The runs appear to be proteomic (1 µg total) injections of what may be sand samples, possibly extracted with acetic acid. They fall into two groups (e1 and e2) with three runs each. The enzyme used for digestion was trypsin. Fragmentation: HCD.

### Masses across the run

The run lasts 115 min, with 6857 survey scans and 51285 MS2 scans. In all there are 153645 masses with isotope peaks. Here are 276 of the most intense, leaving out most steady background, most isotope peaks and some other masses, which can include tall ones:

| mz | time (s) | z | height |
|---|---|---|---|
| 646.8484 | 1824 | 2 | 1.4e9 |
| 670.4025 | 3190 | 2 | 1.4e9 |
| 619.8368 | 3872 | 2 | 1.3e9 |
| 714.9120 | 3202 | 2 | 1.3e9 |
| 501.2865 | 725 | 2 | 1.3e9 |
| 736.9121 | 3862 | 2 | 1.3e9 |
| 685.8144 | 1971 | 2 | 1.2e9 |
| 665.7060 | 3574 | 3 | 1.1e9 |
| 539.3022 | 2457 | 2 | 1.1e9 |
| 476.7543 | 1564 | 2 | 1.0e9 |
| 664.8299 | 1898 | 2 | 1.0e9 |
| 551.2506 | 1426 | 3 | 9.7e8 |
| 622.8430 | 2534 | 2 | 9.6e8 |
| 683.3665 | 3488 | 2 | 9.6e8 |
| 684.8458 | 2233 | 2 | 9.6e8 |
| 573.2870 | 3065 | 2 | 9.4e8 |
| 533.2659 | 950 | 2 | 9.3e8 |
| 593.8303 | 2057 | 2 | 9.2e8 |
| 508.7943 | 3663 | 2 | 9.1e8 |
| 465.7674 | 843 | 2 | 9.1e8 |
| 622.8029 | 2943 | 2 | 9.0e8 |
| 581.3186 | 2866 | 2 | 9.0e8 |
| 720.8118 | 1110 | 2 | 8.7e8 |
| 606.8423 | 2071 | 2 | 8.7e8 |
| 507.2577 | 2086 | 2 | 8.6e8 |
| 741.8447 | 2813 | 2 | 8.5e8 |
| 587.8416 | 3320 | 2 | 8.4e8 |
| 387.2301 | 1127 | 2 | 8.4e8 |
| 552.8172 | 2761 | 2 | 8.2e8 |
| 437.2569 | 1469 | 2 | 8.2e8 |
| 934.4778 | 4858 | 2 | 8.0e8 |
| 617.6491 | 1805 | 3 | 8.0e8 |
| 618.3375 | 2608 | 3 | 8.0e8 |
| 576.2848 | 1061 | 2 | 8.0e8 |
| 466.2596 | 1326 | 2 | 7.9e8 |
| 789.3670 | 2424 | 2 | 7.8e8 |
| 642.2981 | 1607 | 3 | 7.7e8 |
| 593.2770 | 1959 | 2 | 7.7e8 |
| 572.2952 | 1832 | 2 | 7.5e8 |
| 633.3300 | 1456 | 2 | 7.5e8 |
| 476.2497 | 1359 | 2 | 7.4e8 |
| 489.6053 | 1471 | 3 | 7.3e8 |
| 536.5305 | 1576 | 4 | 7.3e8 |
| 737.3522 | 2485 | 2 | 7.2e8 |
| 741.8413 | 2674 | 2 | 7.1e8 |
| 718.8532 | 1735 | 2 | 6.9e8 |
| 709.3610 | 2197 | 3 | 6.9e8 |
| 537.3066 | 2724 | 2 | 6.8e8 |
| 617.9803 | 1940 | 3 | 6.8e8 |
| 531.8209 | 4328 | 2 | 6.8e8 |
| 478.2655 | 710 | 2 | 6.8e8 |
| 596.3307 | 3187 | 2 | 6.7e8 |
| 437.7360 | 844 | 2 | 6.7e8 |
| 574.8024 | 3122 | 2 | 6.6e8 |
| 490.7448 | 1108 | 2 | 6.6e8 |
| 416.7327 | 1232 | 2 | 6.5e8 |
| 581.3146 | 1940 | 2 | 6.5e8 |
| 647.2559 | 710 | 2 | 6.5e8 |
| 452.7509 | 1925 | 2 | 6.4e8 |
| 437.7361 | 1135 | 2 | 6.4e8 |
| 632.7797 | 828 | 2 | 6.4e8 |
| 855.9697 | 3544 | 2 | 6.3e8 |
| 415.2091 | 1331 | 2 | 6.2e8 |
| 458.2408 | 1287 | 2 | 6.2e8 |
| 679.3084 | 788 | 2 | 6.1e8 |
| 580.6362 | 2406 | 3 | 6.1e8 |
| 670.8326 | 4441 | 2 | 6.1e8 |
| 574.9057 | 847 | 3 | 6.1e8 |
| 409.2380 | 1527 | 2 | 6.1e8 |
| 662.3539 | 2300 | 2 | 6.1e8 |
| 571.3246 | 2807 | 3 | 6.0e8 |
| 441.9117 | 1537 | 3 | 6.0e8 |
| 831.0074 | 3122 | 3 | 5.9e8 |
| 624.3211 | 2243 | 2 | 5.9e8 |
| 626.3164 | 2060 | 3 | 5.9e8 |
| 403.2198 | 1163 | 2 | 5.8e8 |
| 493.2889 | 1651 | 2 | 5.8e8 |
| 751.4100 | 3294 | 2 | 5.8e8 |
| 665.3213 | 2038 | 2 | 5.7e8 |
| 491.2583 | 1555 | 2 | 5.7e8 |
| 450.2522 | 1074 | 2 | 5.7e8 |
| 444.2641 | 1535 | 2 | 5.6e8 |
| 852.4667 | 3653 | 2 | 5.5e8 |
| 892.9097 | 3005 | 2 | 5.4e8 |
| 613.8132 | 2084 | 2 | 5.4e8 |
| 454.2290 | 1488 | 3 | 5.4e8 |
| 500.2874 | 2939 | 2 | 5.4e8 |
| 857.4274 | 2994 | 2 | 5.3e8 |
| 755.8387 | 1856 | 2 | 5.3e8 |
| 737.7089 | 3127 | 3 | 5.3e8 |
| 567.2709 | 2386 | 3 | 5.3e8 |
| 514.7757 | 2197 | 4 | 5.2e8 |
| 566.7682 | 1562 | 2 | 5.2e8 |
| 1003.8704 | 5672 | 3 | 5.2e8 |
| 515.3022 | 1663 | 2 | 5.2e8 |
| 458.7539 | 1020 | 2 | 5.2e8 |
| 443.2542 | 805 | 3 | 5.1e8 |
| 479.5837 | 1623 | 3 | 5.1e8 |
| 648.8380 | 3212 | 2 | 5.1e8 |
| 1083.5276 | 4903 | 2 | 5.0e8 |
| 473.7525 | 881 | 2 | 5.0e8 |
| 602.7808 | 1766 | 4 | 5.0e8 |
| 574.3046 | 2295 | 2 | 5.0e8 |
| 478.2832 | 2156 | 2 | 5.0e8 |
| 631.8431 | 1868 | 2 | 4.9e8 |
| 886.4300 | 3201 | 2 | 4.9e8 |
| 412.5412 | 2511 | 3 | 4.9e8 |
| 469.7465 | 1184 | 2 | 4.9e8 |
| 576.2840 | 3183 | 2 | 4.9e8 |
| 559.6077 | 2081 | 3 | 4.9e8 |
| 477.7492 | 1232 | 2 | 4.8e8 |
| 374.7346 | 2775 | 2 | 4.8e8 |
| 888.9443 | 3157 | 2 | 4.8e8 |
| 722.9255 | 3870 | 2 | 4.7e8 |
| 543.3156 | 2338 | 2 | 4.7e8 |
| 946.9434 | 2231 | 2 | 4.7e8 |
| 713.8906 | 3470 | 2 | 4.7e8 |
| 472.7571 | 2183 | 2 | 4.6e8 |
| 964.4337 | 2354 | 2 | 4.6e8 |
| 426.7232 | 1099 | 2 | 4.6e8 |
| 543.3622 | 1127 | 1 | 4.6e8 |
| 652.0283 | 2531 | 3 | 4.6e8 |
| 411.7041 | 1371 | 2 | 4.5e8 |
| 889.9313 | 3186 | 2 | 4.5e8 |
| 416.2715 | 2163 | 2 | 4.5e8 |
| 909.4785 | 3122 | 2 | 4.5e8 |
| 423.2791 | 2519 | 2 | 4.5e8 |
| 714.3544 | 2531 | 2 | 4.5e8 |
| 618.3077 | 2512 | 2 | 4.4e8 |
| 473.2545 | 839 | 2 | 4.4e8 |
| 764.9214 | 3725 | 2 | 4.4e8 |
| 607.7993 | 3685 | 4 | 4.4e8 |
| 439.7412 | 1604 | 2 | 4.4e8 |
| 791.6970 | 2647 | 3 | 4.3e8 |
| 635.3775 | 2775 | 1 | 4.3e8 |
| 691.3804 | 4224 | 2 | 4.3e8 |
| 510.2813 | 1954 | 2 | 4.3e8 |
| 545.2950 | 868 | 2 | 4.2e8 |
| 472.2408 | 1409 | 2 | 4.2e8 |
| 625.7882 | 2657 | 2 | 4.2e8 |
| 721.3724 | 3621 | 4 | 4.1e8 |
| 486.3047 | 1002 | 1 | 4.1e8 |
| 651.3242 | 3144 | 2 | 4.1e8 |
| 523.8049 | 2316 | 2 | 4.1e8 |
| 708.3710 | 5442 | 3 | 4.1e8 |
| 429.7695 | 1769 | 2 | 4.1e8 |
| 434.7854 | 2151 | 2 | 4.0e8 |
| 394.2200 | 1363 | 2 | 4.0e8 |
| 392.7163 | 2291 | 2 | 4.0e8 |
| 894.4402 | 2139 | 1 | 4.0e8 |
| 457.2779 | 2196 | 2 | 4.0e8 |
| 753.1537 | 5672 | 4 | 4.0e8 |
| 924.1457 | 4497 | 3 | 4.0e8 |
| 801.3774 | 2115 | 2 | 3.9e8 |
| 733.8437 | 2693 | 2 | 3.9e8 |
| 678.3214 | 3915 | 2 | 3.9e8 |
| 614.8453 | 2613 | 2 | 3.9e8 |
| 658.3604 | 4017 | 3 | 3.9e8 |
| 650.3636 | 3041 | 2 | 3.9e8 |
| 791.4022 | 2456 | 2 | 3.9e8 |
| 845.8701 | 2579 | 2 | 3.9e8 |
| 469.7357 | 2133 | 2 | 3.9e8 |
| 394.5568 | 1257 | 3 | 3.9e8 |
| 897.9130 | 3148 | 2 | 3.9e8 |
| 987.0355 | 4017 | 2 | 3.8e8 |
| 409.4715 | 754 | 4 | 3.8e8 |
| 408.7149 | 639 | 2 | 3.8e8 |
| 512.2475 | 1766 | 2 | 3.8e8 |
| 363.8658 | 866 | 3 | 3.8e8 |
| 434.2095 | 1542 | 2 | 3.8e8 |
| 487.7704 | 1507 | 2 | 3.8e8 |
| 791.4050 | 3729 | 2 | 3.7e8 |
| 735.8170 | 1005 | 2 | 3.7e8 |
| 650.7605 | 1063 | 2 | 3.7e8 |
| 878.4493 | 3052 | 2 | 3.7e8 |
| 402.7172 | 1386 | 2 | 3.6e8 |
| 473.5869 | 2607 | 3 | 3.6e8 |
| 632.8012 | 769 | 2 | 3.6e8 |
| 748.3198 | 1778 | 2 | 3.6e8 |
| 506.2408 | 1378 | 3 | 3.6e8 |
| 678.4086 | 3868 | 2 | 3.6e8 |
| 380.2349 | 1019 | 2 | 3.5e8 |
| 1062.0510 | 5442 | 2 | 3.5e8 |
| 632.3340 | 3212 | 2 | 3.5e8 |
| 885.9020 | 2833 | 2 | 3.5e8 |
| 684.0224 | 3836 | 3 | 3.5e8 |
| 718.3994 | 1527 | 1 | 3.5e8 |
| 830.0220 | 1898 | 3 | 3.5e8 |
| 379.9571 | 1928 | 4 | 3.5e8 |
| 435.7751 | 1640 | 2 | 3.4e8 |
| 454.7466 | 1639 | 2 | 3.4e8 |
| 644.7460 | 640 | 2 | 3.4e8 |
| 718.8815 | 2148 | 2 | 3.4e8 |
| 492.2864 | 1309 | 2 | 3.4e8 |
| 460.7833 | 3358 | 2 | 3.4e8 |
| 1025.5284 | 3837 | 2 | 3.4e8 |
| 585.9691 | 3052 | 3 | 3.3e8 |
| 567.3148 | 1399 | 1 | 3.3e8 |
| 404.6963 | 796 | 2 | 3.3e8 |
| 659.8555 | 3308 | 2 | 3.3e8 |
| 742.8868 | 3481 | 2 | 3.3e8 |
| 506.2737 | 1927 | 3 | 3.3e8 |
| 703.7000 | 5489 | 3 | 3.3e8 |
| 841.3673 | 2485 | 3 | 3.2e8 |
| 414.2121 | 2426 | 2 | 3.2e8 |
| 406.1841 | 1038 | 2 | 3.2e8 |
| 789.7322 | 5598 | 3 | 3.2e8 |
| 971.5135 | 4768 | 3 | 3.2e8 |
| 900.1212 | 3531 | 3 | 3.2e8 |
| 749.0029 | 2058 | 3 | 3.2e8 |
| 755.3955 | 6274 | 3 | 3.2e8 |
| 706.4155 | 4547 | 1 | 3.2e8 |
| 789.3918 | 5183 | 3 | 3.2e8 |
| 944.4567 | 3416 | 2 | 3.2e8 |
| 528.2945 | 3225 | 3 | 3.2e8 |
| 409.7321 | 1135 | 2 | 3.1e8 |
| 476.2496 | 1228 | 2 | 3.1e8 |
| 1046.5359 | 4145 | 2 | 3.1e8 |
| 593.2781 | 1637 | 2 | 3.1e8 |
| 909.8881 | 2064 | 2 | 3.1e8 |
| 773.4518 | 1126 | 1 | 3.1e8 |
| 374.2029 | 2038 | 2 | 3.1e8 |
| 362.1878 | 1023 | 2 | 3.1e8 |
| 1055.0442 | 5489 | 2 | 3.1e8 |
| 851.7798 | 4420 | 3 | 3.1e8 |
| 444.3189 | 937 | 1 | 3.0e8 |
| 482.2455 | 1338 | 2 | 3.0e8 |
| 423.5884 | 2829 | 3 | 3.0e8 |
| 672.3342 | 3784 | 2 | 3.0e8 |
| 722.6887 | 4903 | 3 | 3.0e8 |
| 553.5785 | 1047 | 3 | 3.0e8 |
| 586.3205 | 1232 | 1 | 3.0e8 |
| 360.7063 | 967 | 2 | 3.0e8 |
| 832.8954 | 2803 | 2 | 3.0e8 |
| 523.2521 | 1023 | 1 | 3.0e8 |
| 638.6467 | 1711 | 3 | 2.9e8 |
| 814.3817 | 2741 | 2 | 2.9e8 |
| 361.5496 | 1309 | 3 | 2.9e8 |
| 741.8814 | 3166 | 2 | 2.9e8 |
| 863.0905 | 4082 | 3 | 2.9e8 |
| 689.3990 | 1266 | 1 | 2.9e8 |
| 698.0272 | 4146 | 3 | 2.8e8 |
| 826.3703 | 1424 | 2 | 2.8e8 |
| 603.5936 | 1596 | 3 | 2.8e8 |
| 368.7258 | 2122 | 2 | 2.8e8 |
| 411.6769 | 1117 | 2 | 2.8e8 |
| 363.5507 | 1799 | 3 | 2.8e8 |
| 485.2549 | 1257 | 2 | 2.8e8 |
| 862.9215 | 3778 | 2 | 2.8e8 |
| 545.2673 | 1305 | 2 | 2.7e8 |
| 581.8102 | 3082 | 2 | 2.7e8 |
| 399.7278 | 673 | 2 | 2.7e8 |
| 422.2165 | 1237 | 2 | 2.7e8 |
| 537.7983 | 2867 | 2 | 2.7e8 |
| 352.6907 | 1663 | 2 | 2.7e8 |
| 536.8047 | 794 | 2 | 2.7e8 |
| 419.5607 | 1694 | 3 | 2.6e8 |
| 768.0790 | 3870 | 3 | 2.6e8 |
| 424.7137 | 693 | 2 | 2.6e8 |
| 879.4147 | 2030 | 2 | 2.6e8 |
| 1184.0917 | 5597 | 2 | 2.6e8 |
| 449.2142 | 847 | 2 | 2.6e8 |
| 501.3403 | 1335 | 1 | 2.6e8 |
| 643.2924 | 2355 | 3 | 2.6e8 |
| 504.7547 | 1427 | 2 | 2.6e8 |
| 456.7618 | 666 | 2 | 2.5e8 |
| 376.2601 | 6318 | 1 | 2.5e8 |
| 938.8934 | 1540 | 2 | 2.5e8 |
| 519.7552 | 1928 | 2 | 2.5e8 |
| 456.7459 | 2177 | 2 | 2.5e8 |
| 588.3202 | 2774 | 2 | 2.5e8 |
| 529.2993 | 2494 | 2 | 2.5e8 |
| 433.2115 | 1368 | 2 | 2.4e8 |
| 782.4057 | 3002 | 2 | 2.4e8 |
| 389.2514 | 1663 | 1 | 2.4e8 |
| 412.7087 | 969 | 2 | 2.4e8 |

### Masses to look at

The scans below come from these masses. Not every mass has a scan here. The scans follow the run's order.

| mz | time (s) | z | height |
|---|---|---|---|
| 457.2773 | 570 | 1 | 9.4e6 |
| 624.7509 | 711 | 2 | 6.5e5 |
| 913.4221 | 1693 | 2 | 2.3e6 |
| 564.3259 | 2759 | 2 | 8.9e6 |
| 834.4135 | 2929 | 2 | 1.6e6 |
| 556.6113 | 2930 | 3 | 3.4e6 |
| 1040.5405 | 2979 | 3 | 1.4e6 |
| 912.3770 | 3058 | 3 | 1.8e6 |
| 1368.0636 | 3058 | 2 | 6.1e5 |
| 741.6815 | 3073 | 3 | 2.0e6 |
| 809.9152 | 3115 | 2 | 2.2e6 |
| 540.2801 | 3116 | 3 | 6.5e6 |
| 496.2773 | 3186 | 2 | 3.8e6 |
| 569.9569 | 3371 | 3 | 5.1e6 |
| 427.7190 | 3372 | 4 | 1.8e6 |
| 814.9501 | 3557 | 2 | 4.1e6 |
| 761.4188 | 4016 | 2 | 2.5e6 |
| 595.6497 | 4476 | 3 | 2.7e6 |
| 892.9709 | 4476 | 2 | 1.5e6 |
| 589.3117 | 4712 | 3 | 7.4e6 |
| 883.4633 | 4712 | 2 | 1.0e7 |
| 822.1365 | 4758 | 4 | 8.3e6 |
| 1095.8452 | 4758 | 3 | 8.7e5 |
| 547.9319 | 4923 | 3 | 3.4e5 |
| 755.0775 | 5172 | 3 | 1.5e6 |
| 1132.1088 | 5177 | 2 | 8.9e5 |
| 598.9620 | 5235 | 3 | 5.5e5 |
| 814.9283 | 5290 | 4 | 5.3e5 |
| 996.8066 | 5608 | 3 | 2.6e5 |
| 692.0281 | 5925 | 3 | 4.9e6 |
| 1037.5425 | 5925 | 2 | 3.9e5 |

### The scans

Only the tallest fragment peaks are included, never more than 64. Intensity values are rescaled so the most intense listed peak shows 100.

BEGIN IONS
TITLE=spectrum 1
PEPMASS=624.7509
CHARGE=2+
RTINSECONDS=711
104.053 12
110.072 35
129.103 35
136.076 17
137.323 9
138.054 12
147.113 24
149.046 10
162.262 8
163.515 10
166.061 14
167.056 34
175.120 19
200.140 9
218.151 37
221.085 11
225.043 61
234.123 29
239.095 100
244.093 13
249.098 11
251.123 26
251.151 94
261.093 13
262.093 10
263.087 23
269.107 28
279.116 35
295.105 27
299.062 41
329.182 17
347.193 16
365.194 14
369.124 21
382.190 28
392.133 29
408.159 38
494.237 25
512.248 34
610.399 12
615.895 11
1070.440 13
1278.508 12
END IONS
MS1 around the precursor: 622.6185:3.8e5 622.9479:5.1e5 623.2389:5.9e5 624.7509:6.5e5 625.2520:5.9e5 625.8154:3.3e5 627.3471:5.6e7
Matched peaks: no assignments
Sequence: no reliable match

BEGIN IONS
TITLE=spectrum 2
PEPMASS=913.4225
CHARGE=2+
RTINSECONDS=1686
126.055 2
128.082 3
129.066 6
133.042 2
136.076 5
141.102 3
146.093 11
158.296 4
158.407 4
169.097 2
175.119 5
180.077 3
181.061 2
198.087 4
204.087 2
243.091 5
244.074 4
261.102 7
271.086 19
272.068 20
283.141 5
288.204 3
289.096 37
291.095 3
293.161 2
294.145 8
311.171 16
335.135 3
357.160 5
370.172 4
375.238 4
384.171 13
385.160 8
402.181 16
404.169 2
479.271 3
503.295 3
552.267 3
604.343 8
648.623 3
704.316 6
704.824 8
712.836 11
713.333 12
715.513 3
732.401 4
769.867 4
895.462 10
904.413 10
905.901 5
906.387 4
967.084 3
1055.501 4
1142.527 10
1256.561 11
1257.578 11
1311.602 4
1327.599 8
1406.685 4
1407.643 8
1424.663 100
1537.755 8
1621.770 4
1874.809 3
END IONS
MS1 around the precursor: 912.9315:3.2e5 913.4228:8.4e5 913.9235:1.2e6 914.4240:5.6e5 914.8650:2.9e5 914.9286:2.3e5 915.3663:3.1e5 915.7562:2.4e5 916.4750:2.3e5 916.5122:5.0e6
Matched peaks: 133.042: imm(C(cam)) | 136.076: imm(Y) | 141.102: int. PA-CO | 169.097: int. PA | 175.119: y1 | 261.102: a2 | 271.086: b2-H2O | 272.068: b2-NH3 | 283.141: int. PAN | 288.204: y2 | 289.096: b2 | 370.172: int. PANS | 375.238: y3 | 384.171: b3-H2O | 385.160: b3-NH3 | 402.181: b3 | 503.295: y4 | 552.267: b5-H2O | 604.343: y5 | 704.316: y12-NH3²⁺ | 704.824: y12-NH3²⁺ iso1 | 712.836: y12²⁺ | 713.333: y12²⁺ iso1 | 732.401: y6 | 895.462: y7 | 904.413: prec-H2O²⁺ | 1055.501: y8 | 1142.527: y9 | 1256.561: y10 | 1327.599: y11 | 1407.643: y12-NH3 | 1424.663: y12 | 1537.755: y13
Sequence: QC(+57.02)IPANSC(+57.02)YQTQSLR (confidence 99%)

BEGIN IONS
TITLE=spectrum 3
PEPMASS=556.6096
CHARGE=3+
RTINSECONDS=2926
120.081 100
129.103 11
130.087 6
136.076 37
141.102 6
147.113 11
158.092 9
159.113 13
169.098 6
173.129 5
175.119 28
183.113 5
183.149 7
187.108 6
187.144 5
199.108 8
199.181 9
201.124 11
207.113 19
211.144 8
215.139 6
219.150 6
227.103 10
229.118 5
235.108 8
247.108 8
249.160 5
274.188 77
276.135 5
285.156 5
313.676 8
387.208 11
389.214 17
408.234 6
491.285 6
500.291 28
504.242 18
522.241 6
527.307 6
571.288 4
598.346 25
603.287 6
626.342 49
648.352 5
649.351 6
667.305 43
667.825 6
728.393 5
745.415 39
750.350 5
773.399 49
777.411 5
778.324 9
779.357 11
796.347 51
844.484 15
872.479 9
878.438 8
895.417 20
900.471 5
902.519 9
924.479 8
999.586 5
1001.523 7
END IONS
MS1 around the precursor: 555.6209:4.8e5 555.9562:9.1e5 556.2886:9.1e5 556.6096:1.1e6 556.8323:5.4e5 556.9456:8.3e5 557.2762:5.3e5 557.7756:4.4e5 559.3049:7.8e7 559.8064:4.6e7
Matched peaks: 120.081: imm(F) | 136.076: imm(Y) | 158.092: y1-NH3 | 175.119: y1 | 201.124: int. VE-CO | 229.118: int. VE | 274.188: y2 | 276.135: int. GFA | 313.676: b6²⁺ | 387.208: b7²⁺ | 389.214: y3 | 408.234: b4 | 504.242: y4 | 598.346: a6 | 626.342: b6 | 667.305: y5 | 796.347: y6 | 844.484: a8 | 872.479: b8 | 895.417: y7 | 1001.523: b9
Sequence: RPPGFAFVEYDDVR (confidence 99%)

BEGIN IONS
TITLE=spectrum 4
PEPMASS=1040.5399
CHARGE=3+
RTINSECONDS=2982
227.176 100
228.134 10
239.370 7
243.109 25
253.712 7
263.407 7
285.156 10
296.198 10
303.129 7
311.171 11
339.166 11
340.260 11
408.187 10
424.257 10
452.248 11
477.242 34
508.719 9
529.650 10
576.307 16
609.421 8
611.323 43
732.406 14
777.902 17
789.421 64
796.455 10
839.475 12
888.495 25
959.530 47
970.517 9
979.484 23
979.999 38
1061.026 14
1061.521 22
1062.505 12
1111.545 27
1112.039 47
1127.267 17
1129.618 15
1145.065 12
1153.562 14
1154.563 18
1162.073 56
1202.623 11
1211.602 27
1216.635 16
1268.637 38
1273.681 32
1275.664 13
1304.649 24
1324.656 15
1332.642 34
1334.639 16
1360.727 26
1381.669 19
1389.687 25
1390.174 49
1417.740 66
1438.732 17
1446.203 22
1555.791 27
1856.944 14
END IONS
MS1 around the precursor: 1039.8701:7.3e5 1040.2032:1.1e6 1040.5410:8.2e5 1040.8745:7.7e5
Matched peaks: 227.176: b2 | 228.134: int. AVG | 243.109: int. GAN | 285.156: int. ANV | 303.129: int. TSN | 340.260: b3 | 477.242: y5 | 576.307: y6 | 732.406: y8 | 777.902: y18²⁺ | 789.421: y9 | 796.455: b8 | 888.495: y10 | 959.530: y11 | 979.484: y22²⁺ | 1061.026: y23²⁺ | 1061.521: y23²⁺ iso1 | 1111.545: y24²⁺ | 1112.039: y24²⁺ iso1 | 1129.618: y13 | 1153.562: y25-NH3²⁺ | 1162.073: y25²⁺ | 1211.602: y26²⁺ | 1268.637: y27²⁺ | 1273.681: y15 | 1332.642: y29²⁺ | 1360.727: y16 | 1381.669: y30-NH3²⁺ | 1390.174: y30²⁺ | 1417.740: y17 | 1856.944: y21
Sequence: ILLN(+0.98)GANVTTYTSNTHGSGSGIAVGGVVGGSTR isolated at M+1 (confidence 65%) / ILLNGANVTTYTSNTHGSGSGIAVGGVVGGSTR isolated at M+2 (confidence 25%)
The extra dalton could be deamidation or an isotope peak.

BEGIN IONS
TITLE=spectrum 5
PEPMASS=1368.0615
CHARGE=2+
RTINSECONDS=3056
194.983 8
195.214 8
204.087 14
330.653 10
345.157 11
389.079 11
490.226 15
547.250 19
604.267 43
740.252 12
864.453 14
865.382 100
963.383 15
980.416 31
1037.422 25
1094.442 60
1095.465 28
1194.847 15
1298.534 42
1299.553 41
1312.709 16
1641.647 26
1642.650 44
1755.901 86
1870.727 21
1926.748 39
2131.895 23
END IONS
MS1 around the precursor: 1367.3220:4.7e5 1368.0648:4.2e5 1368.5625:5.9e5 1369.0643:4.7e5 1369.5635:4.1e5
Matched peaks: 345.157: b4-H2O | 490.226: y4 | 604.267: y6 | 865.382: y9 | 963.383: b12-NH3 | 980.416: b12 | 1037.422: y11 | 1094.442: y12 | 1298.534: y14 | 1641.647: b19 | 1642.650: b19 iso1 | 1870.727: b22 | 1926.748: y21
Sequence: TGGFGGGAGFGNNGGNDGFGGDGGFGGGEER (confidence 90%)

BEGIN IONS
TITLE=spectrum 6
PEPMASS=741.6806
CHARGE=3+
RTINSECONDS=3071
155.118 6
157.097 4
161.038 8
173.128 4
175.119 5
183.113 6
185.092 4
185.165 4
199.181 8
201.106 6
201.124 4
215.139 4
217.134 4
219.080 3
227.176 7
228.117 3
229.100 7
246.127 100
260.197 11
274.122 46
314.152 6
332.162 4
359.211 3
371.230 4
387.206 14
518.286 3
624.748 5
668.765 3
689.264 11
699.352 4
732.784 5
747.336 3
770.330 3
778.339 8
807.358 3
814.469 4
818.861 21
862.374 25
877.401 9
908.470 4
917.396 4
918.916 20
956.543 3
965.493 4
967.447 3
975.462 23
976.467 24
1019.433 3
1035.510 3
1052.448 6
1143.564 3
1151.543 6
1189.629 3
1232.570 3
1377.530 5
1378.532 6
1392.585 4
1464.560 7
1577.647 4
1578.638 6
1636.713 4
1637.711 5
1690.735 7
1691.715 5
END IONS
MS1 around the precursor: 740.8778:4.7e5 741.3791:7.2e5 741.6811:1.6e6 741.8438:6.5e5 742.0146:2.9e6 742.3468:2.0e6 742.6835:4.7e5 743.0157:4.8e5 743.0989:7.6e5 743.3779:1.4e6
Matched peaks: 157.097: int. SP-CO | 173.128: int. LS-CO | 183.113: int. LS-H2O | 185.092: int. SP | 199.181: int. II-CO | 201.124: int. LS | 227.176: int. II | 246.127: a2 | 260.197: y2 | 274.122: b2 | 314.152: int. SPF-H2O | 332.162: int. SPF | 359.211: a3 | 371.230: y3-H2O | 387.206: b3 | 518.286: y4 | 770.330: y12²⁺ | 807.358: y6 | 818.861: y13²⁺ | 862.374: y14²⁺ | 918.916: y15²⁺ | 975.462: y16²⁺ | 1019.433: y8 | 1232.570: y10 | 1392.585: y11 | 1636.713: y13 | 1637.711: y13 iso1
Sequence: C(+57.02)IILSPFC(+57.02)GRPDC(+57.02)EEEIK (confidence 99%)

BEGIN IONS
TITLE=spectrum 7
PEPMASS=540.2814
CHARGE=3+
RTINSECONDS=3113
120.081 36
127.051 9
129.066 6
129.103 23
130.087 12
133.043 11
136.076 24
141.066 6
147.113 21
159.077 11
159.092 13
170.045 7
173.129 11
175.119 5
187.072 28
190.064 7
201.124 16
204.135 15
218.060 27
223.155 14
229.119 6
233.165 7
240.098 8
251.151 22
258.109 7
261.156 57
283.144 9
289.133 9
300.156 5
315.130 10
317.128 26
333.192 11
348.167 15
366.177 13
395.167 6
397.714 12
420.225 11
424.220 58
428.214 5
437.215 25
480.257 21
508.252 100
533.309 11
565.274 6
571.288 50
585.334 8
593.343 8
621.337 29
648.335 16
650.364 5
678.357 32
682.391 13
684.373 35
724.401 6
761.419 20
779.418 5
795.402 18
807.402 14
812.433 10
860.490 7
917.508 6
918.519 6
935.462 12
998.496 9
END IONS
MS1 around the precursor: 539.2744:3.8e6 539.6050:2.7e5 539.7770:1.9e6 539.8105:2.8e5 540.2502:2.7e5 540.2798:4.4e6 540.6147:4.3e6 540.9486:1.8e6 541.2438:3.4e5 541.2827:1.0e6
Matched peaks: 120.081: imm(F) | 129.103: y1-H2O | 130.087: y1-NH3 | 136.076: imm(Y) | 147.113: y1 | 159.077: int. DA-CO | 187.072: int. DA | 201.124: int. LD-CO | 204.135: y2 | 223.155: a2 | 229.119: int. LD | 240.098: int. EQ-H2O | 251.151: b2 | 258.109: int. EQ | 261.156: y3 | 300.156: int. LDA | 315.130: int. GEQ | 348.167: b3-H2O | 366.177: b3 | 424.220: y4 | 428.214: int. LGEQ | 437.215: b4 | 480.257: a5 | 508.252: b5 | 571.288: y5 | 593.343: a6 | 621.337: b6 | 650.364: a7 | 678.357: b7 | 684.373: y6 | 795.402: y7-NH3 | 807.402: b8 | 812.433: y7 | 935.462: b9 | 998.496: y9
Sequence: HLDAALGEQLFYGGK (confidence 99%)

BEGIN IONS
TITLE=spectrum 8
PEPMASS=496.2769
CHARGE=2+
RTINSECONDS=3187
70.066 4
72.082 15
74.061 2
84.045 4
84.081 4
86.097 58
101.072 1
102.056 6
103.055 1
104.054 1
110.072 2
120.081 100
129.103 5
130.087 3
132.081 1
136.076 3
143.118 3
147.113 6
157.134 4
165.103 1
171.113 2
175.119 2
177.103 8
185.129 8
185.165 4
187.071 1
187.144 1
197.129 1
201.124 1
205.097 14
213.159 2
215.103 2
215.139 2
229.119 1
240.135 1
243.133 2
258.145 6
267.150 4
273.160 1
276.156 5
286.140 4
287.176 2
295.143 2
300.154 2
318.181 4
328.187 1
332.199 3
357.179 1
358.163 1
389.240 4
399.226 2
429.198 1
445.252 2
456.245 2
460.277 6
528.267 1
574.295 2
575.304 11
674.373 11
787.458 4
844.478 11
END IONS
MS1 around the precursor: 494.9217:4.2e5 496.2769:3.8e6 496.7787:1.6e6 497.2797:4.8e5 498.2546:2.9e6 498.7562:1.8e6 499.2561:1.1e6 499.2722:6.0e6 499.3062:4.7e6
Matched peaks: 72.082: imm(V) | 84.045: imm(E-H2O) | 84.081: imm(K-NH3) | 86.097: imm(L/I) | 102.056: imm(E) | 120.081: imm(F) | 129.103: y1-H2O | 130.087: y1-NH3 | 143.118: int. GL-CO | 147.113: y1 | 157.134: int. AL-CO | 171.113: int. GL | 177.103: a2 | 185.129: int. AL | 185.165: int. LV-CO | 187.071: int. DA | 205.097: b2 | 213.159: int. LV | 215.103: int. VD | 215.139: int. LE-CO | 243.133: int. LE | 258.145: y2-H2O | 276.156: y2 | 286.140: int. VDA | 300.154: int. DAL | 318.181: b3 | 328.187: int. LVD | 389.240: y3 | 399.226: int. LVDA | 429.198: int. DALE | 460.277: y4 | 575.304: y5 | 674.373: y6 | 787.458: y7 | 844.478: y8
Sequence: FGLVDALEK (confidence 99%)

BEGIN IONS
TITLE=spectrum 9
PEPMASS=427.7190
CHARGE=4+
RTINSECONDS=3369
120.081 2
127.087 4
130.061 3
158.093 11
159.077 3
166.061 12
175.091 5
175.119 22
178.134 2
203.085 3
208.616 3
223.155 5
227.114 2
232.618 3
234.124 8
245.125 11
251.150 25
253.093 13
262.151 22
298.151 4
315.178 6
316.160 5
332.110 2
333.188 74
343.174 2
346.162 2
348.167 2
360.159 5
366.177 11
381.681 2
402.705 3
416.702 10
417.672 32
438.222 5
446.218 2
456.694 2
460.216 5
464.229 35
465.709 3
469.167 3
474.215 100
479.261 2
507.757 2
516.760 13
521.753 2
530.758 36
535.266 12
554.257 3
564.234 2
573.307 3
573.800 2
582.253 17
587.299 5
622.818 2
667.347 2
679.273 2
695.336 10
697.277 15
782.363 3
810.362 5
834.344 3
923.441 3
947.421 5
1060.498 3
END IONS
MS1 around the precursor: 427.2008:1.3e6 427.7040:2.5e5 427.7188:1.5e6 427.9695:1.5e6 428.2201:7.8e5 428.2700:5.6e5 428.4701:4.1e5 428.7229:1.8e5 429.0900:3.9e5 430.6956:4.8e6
Matched peaks: 158.093: y1-NH3 | 159.077: int. AS | 175.091: int. AM-CO | 175.119: y1 | 203.085: int. AM | 223.155: a2 | 232.618: y4²⁺ | 245.125: y2-NH3 | 251.150: b2 | 253.093: int. HD | 262.151: y2 | 315.178: y3-H2O | 316.160: y3-NH3 | 332.110: int. DSE | 333.188: y3 | 366.177: b3 | 416.702: b7²⁺ | 446.218: y4-H2O | 464.229: y4 | 469.167: int. HDSE | 474.215: b8²⁺ | 479.261: int. IHDL | 521.753: b9-H2O²⁺ | 530.758: b9²⁺ | 535.266: y5 | 554.257: a5 | 582.253: b5 | 587.299: b10²⁺ | 622.818: b11²⁺ | 695.336: b6 | 947.421: b8 | 1060.498: b9
Sequence: IHDSEIHDLLAMASR (confidence 99%)

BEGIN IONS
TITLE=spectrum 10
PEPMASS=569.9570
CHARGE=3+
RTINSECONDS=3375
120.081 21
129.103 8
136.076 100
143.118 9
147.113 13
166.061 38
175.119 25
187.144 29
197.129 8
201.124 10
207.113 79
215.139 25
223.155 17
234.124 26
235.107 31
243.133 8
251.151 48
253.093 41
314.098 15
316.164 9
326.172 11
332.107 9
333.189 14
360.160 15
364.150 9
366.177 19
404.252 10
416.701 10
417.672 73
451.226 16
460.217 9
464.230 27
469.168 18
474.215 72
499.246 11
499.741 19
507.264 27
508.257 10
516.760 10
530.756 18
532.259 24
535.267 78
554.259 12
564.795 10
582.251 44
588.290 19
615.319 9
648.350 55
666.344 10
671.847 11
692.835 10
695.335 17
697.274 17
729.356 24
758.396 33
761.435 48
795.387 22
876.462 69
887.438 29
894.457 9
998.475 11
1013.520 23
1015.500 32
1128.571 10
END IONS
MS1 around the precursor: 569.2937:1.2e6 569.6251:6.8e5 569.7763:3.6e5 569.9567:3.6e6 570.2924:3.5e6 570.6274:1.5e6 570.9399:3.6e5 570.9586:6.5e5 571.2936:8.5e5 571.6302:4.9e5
Same neutral mass as scan 9, in a different charge state and at about the same time. Shared peaks include that scan's b6, b7²⁺, b8²⁺, b9²⁺, y1, y3, y4 and y5.
Matched peaks: 175.119: y1 | 215.139: int. EI-CO | 223.155: a2 | 243.133: int. EI | 251.151: b2 | 253.093: int. HD | 314.098: int. DSE-H2O | 316.164: y3-NH3 | 332.107: int. DSE | 333.189: y3 | 366.177: b3 | 416.701: b7²⁺ | 464.230: y4 | 469.168: int. HDSE | 474.215: b8²⁺ | 507.264: y9²⁺ | 530.756: b9²⁺ | 532.259: y14³⁺ | 535.267: y5 | 554.259: a5 | 582.251: b5 | 648.350: y6 | 671.847: y12²⁺ | 695.335: b6 | 729.356: y13²⁺ | 761.435: y7 | 876.462: y8 | 1013.520: y9
Sequence: IHDSEIHDLLAMASR (confidence 99%)
Probably co-isolated: AYELTLQEGLHFER, charge 3, m/z 569.29; its peaks: 235.107: b2 | 364.150: b3 | 588.290: y4 | 758.396: y6 | 887.438: y7 | 1015.500: y8

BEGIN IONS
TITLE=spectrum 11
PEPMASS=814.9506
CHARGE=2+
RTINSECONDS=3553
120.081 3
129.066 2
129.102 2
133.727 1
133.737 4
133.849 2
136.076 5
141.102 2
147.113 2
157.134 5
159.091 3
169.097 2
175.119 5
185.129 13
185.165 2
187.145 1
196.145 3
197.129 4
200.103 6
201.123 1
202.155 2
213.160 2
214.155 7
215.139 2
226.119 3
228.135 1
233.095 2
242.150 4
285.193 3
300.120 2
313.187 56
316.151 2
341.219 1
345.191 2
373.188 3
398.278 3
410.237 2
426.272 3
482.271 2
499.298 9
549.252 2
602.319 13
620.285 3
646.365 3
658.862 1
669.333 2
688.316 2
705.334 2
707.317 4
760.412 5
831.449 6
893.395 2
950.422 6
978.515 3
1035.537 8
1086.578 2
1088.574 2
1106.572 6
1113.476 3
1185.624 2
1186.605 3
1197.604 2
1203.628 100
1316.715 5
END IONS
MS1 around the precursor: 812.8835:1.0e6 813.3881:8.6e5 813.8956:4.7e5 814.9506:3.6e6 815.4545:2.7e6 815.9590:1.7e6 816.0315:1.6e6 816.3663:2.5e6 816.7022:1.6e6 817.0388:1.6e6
Matched peaks: 120.081: imm(F) | 129.066: int. AG | 141.102: int. PA-CO | 157.134: a2 | 169.097: int. PA | 175.119: y1 | 185.129: b2 | 200.103: int. AQ | 214.155: int. QI-CO | 226.119: int. PAG | 228.135: int. AGV | 242.150: int. QI | 285.193: a3 | 313.187: b3 | 373.188: int. PAGF | 398.278: a4 | 426.272: b4 | 482.271: y5-NH3 | 499.298: y5 | 602.319: y12²⁺ | 646.365: y6 | 658.862: y13²⁺ | 760.412: y7 | 831.449: y8 | 978.515: y9 | 1035.537: y10 | 1106.572: y11 | 1186.605: y12-NH3 | 1203.628: y12 | 1316.715: y13
Sequence: LAQIPAGFANFPAGVR (confidence 99%)

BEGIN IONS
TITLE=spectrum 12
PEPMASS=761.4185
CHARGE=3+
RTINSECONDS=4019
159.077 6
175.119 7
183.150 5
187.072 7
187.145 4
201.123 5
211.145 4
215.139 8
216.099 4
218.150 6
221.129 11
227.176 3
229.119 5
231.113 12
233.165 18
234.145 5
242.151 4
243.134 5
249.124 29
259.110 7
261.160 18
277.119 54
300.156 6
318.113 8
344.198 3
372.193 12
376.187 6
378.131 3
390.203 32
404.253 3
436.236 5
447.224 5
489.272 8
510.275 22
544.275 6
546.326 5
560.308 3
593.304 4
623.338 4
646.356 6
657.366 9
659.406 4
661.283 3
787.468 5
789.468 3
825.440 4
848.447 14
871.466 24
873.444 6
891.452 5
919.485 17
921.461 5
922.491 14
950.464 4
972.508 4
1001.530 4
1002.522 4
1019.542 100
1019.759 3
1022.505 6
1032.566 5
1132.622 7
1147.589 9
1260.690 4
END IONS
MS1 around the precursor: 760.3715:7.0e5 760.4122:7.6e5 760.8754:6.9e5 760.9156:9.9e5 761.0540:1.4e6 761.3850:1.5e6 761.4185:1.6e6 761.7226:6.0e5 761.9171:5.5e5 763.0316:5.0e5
Matched peaks: no assignments
Sequence: unassigned
Seems to contain ions of: EFLLPPTTFISEK, charge 2, m/z 761.42; its peaks: 277.119: b2 | 390.203: b3 | 623.338: y5 | 825.440: y7 | 922.491: y8 | 1019.542: y9 | 1132.622: y10

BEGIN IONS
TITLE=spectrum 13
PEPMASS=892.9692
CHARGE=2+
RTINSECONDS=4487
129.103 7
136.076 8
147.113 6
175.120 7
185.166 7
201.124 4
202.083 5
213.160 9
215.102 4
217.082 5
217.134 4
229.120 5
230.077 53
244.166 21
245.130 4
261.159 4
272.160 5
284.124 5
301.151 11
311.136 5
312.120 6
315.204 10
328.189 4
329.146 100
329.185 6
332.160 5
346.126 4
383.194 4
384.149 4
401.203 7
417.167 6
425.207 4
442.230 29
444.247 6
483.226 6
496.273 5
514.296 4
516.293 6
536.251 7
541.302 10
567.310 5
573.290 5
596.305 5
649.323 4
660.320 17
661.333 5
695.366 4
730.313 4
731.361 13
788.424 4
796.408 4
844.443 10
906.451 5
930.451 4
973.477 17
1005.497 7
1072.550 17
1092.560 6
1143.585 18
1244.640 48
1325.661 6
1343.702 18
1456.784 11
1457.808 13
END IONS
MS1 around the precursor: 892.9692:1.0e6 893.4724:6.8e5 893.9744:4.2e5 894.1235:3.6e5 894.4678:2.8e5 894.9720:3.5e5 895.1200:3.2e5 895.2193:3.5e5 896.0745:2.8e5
Matched peaks: 129.103: y1-H2O | 147.113: y1 | 185.166: int. VL-CO | 201.124: int. VT | 202.083: a2 | 213.160: int. VL | 215.102: int. DV | 217.082: int. SE | 229.120: int. VE | 230.077: b2 | 244.166: y2 | 272.160: int. VTA | 301.151: a3 | 311.136: b3-H2O | 312.120: b3-NH3 | 315.204: y3 | 328.189: int. DVL | 329.146: b3 | 346.126: int. SEE | 401.203: int. TAVE | 425.207: b4-NH3 | 442.230: b4 | 444.247: y4 | 541.302: b5 | 573.290: y5 | 660.320: y6 | 695.366: b7-H2O | 731.361: y7 | 844.443: y8 | 973.477: y9 | 1072.550: y10 | 1143.585: y11 | 1244.640: y12 | 1343.702: y13 | 1456.784: y14
Sequence: NDVLVTAVELASEEAPK (confidence 99%)

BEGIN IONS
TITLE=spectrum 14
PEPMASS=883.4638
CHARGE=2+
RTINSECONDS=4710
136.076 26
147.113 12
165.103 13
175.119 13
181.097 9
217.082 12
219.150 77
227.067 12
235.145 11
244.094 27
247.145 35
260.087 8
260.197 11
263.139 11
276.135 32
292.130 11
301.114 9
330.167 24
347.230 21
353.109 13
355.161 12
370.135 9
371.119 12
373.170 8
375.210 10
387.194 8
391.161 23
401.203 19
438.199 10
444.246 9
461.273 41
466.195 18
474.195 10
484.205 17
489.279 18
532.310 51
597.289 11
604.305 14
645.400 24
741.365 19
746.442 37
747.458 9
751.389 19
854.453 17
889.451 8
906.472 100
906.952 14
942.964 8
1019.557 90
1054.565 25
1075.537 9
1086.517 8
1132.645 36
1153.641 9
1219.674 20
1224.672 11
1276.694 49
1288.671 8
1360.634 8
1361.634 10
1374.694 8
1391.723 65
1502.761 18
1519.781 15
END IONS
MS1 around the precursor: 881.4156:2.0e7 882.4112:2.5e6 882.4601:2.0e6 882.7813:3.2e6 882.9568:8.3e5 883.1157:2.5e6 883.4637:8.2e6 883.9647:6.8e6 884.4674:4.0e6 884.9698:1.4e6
Matched peaks: 147.113: y1 | 219.150: a2 | 244.094: int. QD | 247.145: b2 | 260.087: int. DGS | 260.197: y2 | 276.135: int. FQ | 301.114: int. QDG | 347.230: y3 | 373.170: int. DGSL | 391.161: int. FQD | 444.246: y4-NH3 | 461.273: y4 | 532.310: y5 | 645.400: y6 | 746.442: y7 | 751.389: y14-H2O²⁺ | 889.451: y8-NH3 | 906.472: y8 | 1019.557: y9 | 1132.645: y10 | 1219.674: y11 | 1276.694: y12 | 1374.694: y13-NH3 | 1391.723: y13 | 1502.761: y14-NH3 | 1519.781: y14
Sequence: VFQDGSLLC(+57.02)TLANSLK (confidence 99%)

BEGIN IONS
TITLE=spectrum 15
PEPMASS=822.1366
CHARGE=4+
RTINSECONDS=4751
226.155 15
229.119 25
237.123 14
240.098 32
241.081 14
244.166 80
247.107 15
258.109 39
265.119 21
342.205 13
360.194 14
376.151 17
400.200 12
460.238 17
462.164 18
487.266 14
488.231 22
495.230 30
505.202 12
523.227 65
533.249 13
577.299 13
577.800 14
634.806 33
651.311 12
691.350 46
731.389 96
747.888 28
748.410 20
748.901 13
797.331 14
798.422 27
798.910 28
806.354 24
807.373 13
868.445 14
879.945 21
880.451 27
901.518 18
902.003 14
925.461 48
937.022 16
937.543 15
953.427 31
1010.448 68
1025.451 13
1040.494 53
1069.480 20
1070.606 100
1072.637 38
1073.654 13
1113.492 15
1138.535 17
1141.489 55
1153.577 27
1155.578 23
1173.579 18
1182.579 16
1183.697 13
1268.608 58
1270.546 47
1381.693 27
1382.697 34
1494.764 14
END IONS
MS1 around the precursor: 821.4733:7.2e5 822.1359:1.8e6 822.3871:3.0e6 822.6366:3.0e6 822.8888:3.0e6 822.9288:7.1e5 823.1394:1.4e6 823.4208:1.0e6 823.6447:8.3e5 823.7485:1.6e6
Matched peaks: 226.155: y2-H2O | 229.119: int. LD | 237.123: int. YT-CO | 240.098: b3-H2O | 244.166: y2 | 247.107: int. YT-H2O | 258.109: b3 | 265.119: int. YT | 342.205: int. LLD | 487.266: y4 | 488.231: int. PWFG | 495.230: a5 | 523.227: b5 | 577.299: y10²⁺ | 577.800: y10²⁺ iso1 | 634.806: y11²⁺ | 691.350: y12²⁺ | 731.389: y6 | 747.888: y13²⁺ | 798.422: y14²⁺ | 806.354: b7 | 868.445: y7 | 879.945: y15²⁺ | 880.451: y15²⁺ iso1 | 925.461: y8 | 953.427: b8 | 1010.448: b9 | 1040.494: y9 | 1113.492: a10 | 1138.535: y19²⁺ | 1141.489: b10 | 1153.577: y10 | 1268.608: y11 | 1381.693: y12 | 1382.697: y12 iso1 | 1494.764: y13
Sequence: AADQHPWFGMEQEYTLLDIDGHPFGWPK (confidence 99%)

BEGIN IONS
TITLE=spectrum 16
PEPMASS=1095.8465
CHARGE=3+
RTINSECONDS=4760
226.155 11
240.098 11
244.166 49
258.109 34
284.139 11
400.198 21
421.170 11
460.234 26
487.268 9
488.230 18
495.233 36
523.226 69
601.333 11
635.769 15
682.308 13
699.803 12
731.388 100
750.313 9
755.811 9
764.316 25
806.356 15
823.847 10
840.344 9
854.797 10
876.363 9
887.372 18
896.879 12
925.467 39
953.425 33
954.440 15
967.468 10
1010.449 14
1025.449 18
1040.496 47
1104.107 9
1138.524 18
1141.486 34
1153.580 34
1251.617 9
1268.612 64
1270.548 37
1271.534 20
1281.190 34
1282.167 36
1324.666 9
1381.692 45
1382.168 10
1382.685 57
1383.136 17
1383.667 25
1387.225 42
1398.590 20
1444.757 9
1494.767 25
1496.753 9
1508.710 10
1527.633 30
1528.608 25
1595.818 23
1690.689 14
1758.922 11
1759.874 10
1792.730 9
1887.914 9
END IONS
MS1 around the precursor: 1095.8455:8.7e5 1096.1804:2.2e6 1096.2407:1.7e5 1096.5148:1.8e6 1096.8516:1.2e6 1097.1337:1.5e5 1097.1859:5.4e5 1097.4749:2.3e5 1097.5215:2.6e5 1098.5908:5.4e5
The same neutral mass as scan 15, at another charge and at about the same time. Recurring here: scan 15's y6, y8, y9, y10, y11, y12, y13 and y19²⁺.
Matched peaks: 226.155: y2-H2O | 240.098: b3-H2O | 244.166: y2 | 258.109: b3 | 284.139: int. PW | 421.170: int. QEY | 487.268: y4 | 488.230: int. PWFG | 495.233: a5 | 523.226: b5 | 635.769: b11²⁺ | 699.803: b12²⁺ | 731.388: y6 | 755.811: b13-NH3²⁺ | 764.316: b13²⁺ | 806.356: b7 | 887.372: b15-H2O²⁺ | 925.467: y8 | 953.425: b8 | 1010.449: b9 | 1040.496: y9 | 1138.524: y19²⁺ | 1141.486: b10 | 1153.580: y10 | 1268.612: y11 | 1270.548: b11 | 1381.692: y12 | 1382.168: y23²⁺ | 1382.685: y12 iso1 | 1398.590: b12 | 1494.767: y13 | 1527.633: b13 | 1595.818: y14 | 1690.689: b14 | 1887.914: y16
Sequence: AADQHPWFGMEQEYTLLDIDGHPFGWPK (confidence 99%)

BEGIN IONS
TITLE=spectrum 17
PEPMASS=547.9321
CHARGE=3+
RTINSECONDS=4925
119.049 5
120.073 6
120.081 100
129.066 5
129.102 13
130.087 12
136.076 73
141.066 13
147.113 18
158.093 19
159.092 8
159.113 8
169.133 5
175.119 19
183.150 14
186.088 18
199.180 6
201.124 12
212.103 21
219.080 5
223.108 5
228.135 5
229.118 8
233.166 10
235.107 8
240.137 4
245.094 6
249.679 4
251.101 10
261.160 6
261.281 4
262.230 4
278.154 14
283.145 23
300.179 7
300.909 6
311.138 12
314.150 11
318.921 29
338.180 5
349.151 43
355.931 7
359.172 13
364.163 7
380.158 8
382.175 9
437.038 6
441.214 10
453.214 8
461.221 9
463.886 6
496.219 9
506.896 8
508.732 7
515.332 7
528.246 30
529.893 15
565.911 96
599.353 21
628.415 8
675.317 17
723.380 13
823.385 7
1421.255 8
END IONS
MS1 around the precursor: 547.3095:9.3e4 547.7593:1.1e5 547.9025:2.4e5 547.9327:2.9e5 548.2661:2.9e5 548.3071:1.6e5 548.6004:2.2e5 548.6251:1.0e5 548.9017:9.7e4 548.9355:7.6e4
Matched peaks: 120.081: imm(F) | 129.102: y1-H2O | 130.087: y1-NH3 | 136.076: imm(Y) | 147.113: y1 | 158.093: a2 | 186.088: b2 | 278.154: y2 | 349.151: b3 | 359.172: int. PNF | 382.175: int. AYF | 441.214: y3 | 496.219: b4 | 508.732: y8-NH3²⁺ | 528.246: y4 | 675.317: y5
Sequence: NAYFLPNFFSYMK (confidence 99%)

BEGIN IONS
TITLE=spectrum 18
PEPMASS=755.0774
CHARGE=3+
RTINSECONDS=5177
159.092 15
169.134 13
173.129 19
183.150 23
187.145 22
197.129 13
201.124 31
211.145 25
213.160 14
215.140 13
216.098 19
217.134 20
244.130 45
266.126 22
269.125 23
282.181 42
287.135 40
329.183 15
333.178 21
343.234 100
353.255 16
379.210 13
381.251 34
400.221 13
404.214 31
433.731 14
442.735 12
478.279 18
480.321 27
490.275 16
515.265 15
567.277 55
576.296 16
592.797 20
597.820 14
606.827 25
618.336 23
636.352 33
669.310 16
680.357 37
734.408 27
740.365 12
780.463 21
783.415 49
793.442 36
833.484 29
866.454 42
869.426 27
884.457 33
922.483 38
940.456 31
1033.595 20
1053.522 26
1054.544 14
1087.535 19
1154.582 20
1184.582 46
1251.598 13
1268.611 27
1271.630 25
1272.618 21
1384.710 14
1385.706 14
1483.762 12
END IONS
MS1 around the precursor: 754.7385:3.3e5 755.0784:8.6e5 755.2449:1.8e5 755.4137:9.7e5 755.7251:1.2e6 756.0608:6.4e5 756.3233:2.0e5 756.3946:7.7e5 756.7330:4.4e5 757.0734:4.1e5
Matched peaks: 269.125: b3-H2O | 282.181: int. PLA | 287.135: b3 | 329.183: int. SQI | 381.251: int. PLAV | 400.221: b4 | 480.321: int. PLAVV | 592.797: y10²⁺ | 669.310: y5 | 780.463: b8 | 783.415: y14-NH3²⁺ | 869.426: y7 | 940.456: y8 | 1087.535: y9 | 1184.582: y10 | 1271.630: y11 | 1384.710: y12 | 1385.706: y12 iso1 | 1483.762: y13
Sequence: ASQIPLAVVISPFASLTEYEK (confidence 99%)
Probably co-isolated: HQLVSAFTLNTMELIYAGEK, charge 3, m/z 755.73; its peaks: 266.126: b2 | 333.178: y3 | 379.210: b3 | 404.214: y4 | 478.279: b4 | 567.277: y5 | 636.352: b6 | 793.442: y7 | 1154.582: y10

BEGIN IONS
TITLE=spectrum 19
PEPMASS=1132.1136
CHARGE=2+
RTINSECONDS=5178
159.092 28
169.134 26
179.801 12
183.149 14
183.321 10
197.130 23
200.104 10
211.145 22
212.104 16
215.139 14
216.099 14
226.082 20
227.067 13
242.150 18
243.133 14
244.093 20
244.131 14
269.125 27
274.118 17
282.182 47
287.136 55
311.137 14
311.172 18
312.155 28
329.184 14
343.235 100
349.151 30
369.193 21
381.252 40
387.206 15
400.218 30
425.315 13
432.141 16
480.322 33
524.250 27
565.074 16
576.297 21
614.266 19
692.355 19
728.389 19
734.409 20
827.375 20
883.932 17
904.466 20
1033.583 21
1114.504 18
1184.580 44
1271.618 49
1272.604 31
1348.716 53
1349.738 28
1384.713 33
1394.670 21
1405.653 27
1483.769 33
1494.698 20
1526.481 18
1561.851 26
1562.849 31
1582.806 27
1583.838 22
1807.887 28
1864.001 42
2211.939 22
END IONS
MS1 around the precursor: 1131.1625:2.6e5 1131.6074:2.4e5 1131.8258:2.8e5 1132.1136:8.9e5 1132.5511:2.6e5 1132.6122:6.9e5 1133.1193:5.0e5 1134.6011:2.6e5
The same neutral mass as scan 18, in a different charge state and at about the same time. Shared peaks include scan 18's b3, b4, y10, y11, y12 and y13.
Matched peaks: 269.125: b3-H2O | 282.182: int. PLA | 287.136: b3 | 311.172: int. SQI-H2O | 329.184: int. SQI | 381.252: int. PLAV | 400.218: b4 | 1184.580: y10 | 1271.618: y11 | 1384.713: y12 | 1483.769: y13 | 1864.001: y17
Sequence: ASQIPLAVVISPFASLTEYEK (confidence 90%)

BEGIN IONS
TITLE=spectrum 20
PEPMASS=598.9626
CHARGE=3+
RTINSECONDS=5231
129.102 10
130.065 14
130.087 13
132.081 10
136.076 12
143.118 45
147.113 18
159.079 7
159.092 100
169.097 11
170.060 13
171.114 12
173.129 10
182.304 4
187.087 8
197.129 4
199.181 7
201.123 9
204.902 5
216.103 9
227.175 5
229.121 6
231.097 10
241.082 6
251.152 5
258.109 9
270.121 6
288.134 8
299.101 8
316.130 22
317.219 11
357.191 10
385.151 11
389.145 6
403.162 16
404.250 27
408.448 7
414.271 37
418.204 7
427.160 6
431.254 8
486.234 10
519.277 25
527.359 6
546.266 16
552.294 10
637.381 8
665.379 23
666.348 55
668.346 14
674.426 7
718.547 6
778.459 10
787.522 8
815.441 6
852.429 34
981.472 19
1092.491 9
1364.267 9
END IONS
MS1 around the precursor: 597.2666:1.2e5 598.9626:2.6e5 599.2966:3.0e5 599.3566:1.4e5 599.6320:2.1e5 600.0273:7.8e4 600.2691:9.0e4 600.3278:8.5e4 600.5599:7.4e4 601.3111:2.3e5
Matched peaks: 129.102: y1-H2O | 130.087: y1-NH3 | 143.118: a2 | 147.113: y1 | 159.092: imm(W) | 171.114: b2 | 173.129: int. SI-CO | 201.123: int. SI | 258.109: int. QE | 288.134: int. WE-CO | 316.130: int. WE | 317.219: y3 | 357.191: b3 | 385.151: int. WES-H2O | 403.162: int. WES | 404.250: y4 | 418.204: y7-NH3²⁺ | 486.234: b4 | 519.277: y5 | 546.266: y9-H2O²⁺ | 666.348: y6 | 668.346: b6-H2O | 852.429: y7 | 981.472: y8 | 1092.491: y9-NH3
Sequence: AVWESIQEWFDSGIK (confidence 99%)

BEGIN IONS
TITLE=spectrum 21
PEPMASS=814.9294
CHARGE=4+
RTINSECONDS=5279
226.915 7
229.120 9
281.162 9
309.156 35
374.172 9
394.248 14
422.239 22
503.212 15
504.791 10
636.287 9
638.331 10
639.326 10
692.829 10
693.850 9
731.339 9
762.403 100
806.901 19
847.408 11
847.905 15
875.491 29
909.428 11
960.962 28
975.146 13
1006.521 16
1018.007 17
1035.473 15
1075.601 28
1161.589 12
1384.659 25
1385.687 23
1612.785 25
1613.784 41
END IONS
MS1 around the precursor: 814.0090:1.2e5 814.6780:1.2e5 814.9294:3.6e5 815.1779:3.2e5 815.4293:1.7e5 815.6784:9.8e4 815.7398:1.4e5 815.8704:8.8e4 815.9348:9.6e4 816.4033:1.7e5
Matched peaks: no assignments
Sequence: not identified

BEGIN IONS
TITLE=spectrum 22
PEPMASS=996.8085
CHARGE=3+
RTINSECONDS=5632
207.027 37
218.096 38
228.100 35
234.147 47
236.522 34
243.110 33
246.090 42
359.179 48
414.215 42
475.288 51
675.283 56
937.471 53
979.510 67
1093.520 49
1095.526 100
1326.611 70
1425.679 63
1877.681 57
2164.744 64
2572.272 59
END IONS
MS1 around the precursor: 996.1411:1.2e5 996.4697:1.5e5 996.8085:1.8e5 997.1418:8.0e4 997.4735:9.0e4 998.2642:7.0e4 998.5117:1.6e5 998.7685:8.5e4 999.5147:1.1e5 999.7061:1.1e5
Matched peaks: no assignments
Sequence: no confident match

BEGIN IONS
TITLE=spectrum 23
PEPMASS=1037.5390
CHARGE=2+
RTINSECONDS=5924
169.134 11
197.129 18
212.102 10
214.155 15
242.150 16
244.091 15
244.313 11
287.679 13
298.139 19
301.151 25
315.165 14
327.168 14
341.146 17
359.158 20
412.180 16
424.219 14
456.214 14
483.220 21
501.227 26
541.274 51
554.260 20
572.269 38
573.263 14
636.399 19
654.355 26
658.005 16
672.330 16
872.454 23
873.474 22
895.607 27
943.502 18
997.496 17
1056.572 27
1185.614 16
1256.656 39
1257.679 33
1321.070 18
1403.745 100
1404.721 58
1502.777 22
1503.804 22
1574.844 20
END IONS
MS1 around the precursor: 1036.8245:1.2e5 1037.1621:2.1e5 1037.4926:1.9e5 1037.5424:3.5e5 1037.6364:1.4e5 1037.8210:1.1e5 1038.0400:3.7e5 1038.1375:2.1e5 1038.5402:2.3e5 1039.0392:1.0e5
Matched peaks: 242.150: int. AAV | 301.151: int. SAAA | 315.165: y3-H2O | 341.146: b4-H2O | 359.158: b4 | 412.180: b5-H2O | 483.220: b6-H2O | 501.227: b6 | 541.274: y5 | 554.260: b7-H2O | 572.269: b7 | 654.355: y6 | 872.454: y8 | 943.502: y9 | 1056.572: y10 | 1185.614: y11 | 1256.656: y12 | 1403.745: y13 | 1502.777: y14
Sequence: DGVSAAAVFAEIAAFLHAEGK (confidence 99%)

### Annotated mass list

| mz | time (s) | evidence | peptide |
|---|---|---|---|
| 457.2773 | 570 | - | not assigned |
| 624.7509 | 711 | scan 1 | not assigned |
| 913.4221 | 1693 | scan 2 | QC(+57.02)IPANSC(+57.02)YQTQSLR |
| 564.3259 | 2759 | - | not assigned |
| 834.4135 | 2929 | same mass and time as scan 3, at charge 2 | RPPGFAFVEYDDVR |
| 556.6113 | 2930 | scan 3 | RPPGFAFVEYDDVR |
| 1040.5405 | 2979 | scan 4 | ILLN(+0.98)GANVTTYTSNTHGSGSGIAVGGVVGGSTR isolated at M+1 (uncertain) |
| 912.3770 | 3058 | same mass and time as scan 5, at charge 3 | TGGFGGGAGFGNNGGNDGFGGDGGFGGGEER |
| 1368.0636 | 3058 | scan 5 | TGGFGGGAGFGNNGGNDGFGGDGGFGGGEER |
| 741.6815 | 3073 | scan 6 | C(+57.02)IILSPFC(+57.02)GRPDC(+57.02)EEEIK |
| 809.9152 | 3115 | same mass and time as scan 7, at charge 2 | HLDAALGEQLFYGGK |
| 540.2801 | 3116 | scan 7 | HLDAALGEQLFYGGK |
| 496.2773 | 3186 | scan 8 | FGLVDALEK |
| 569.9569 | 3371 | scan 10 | IHDSEIHDLLAMASR |
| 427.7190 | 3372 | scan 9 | IHDSEIHDLLAMASR |
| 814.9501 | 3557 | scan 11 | LAQIPAGFANFPAGVR |
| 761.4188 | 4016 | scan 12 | not assigned |
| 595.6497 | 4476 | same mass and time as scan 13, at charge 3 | NDVLVTAVELASEEAPK |
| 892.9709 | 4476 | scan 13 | NDVLVTAVELASEEAPK |
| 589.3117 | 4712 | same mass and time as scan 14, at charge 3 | VFQDGSLLC(+57.02)TLANSLK |
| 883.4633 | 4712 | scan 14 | VFQDGSLLC(+57.02)TLANSLK |
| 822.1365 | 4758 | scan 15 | AADQHPWFGMEQEYTLLDIDGHPFGWPK |
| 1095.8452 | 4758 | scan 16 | AADQHPWFGMEQEYTLLDIDGHPFGWPK |
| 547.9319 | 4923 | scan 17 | NAYFLPNFFSYMK |
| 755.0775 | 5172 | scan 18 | ASQIPLAVVISPFASLTEYEK |
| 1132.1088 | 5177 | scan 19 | ASQIPLAVVISPFASLTEYEK |
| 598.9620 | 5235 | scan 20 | AVWESIQEWFDSGIK |
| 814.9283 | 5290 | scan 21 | not assigned |
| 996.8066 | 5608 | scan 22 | not assigned |
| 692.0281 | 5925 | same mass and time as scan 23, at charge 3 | DGVSAAAVFAEIAAFLHAEGK |
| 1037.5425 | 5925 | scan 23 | DGVSAAAVFAEIAAFLHAEGK |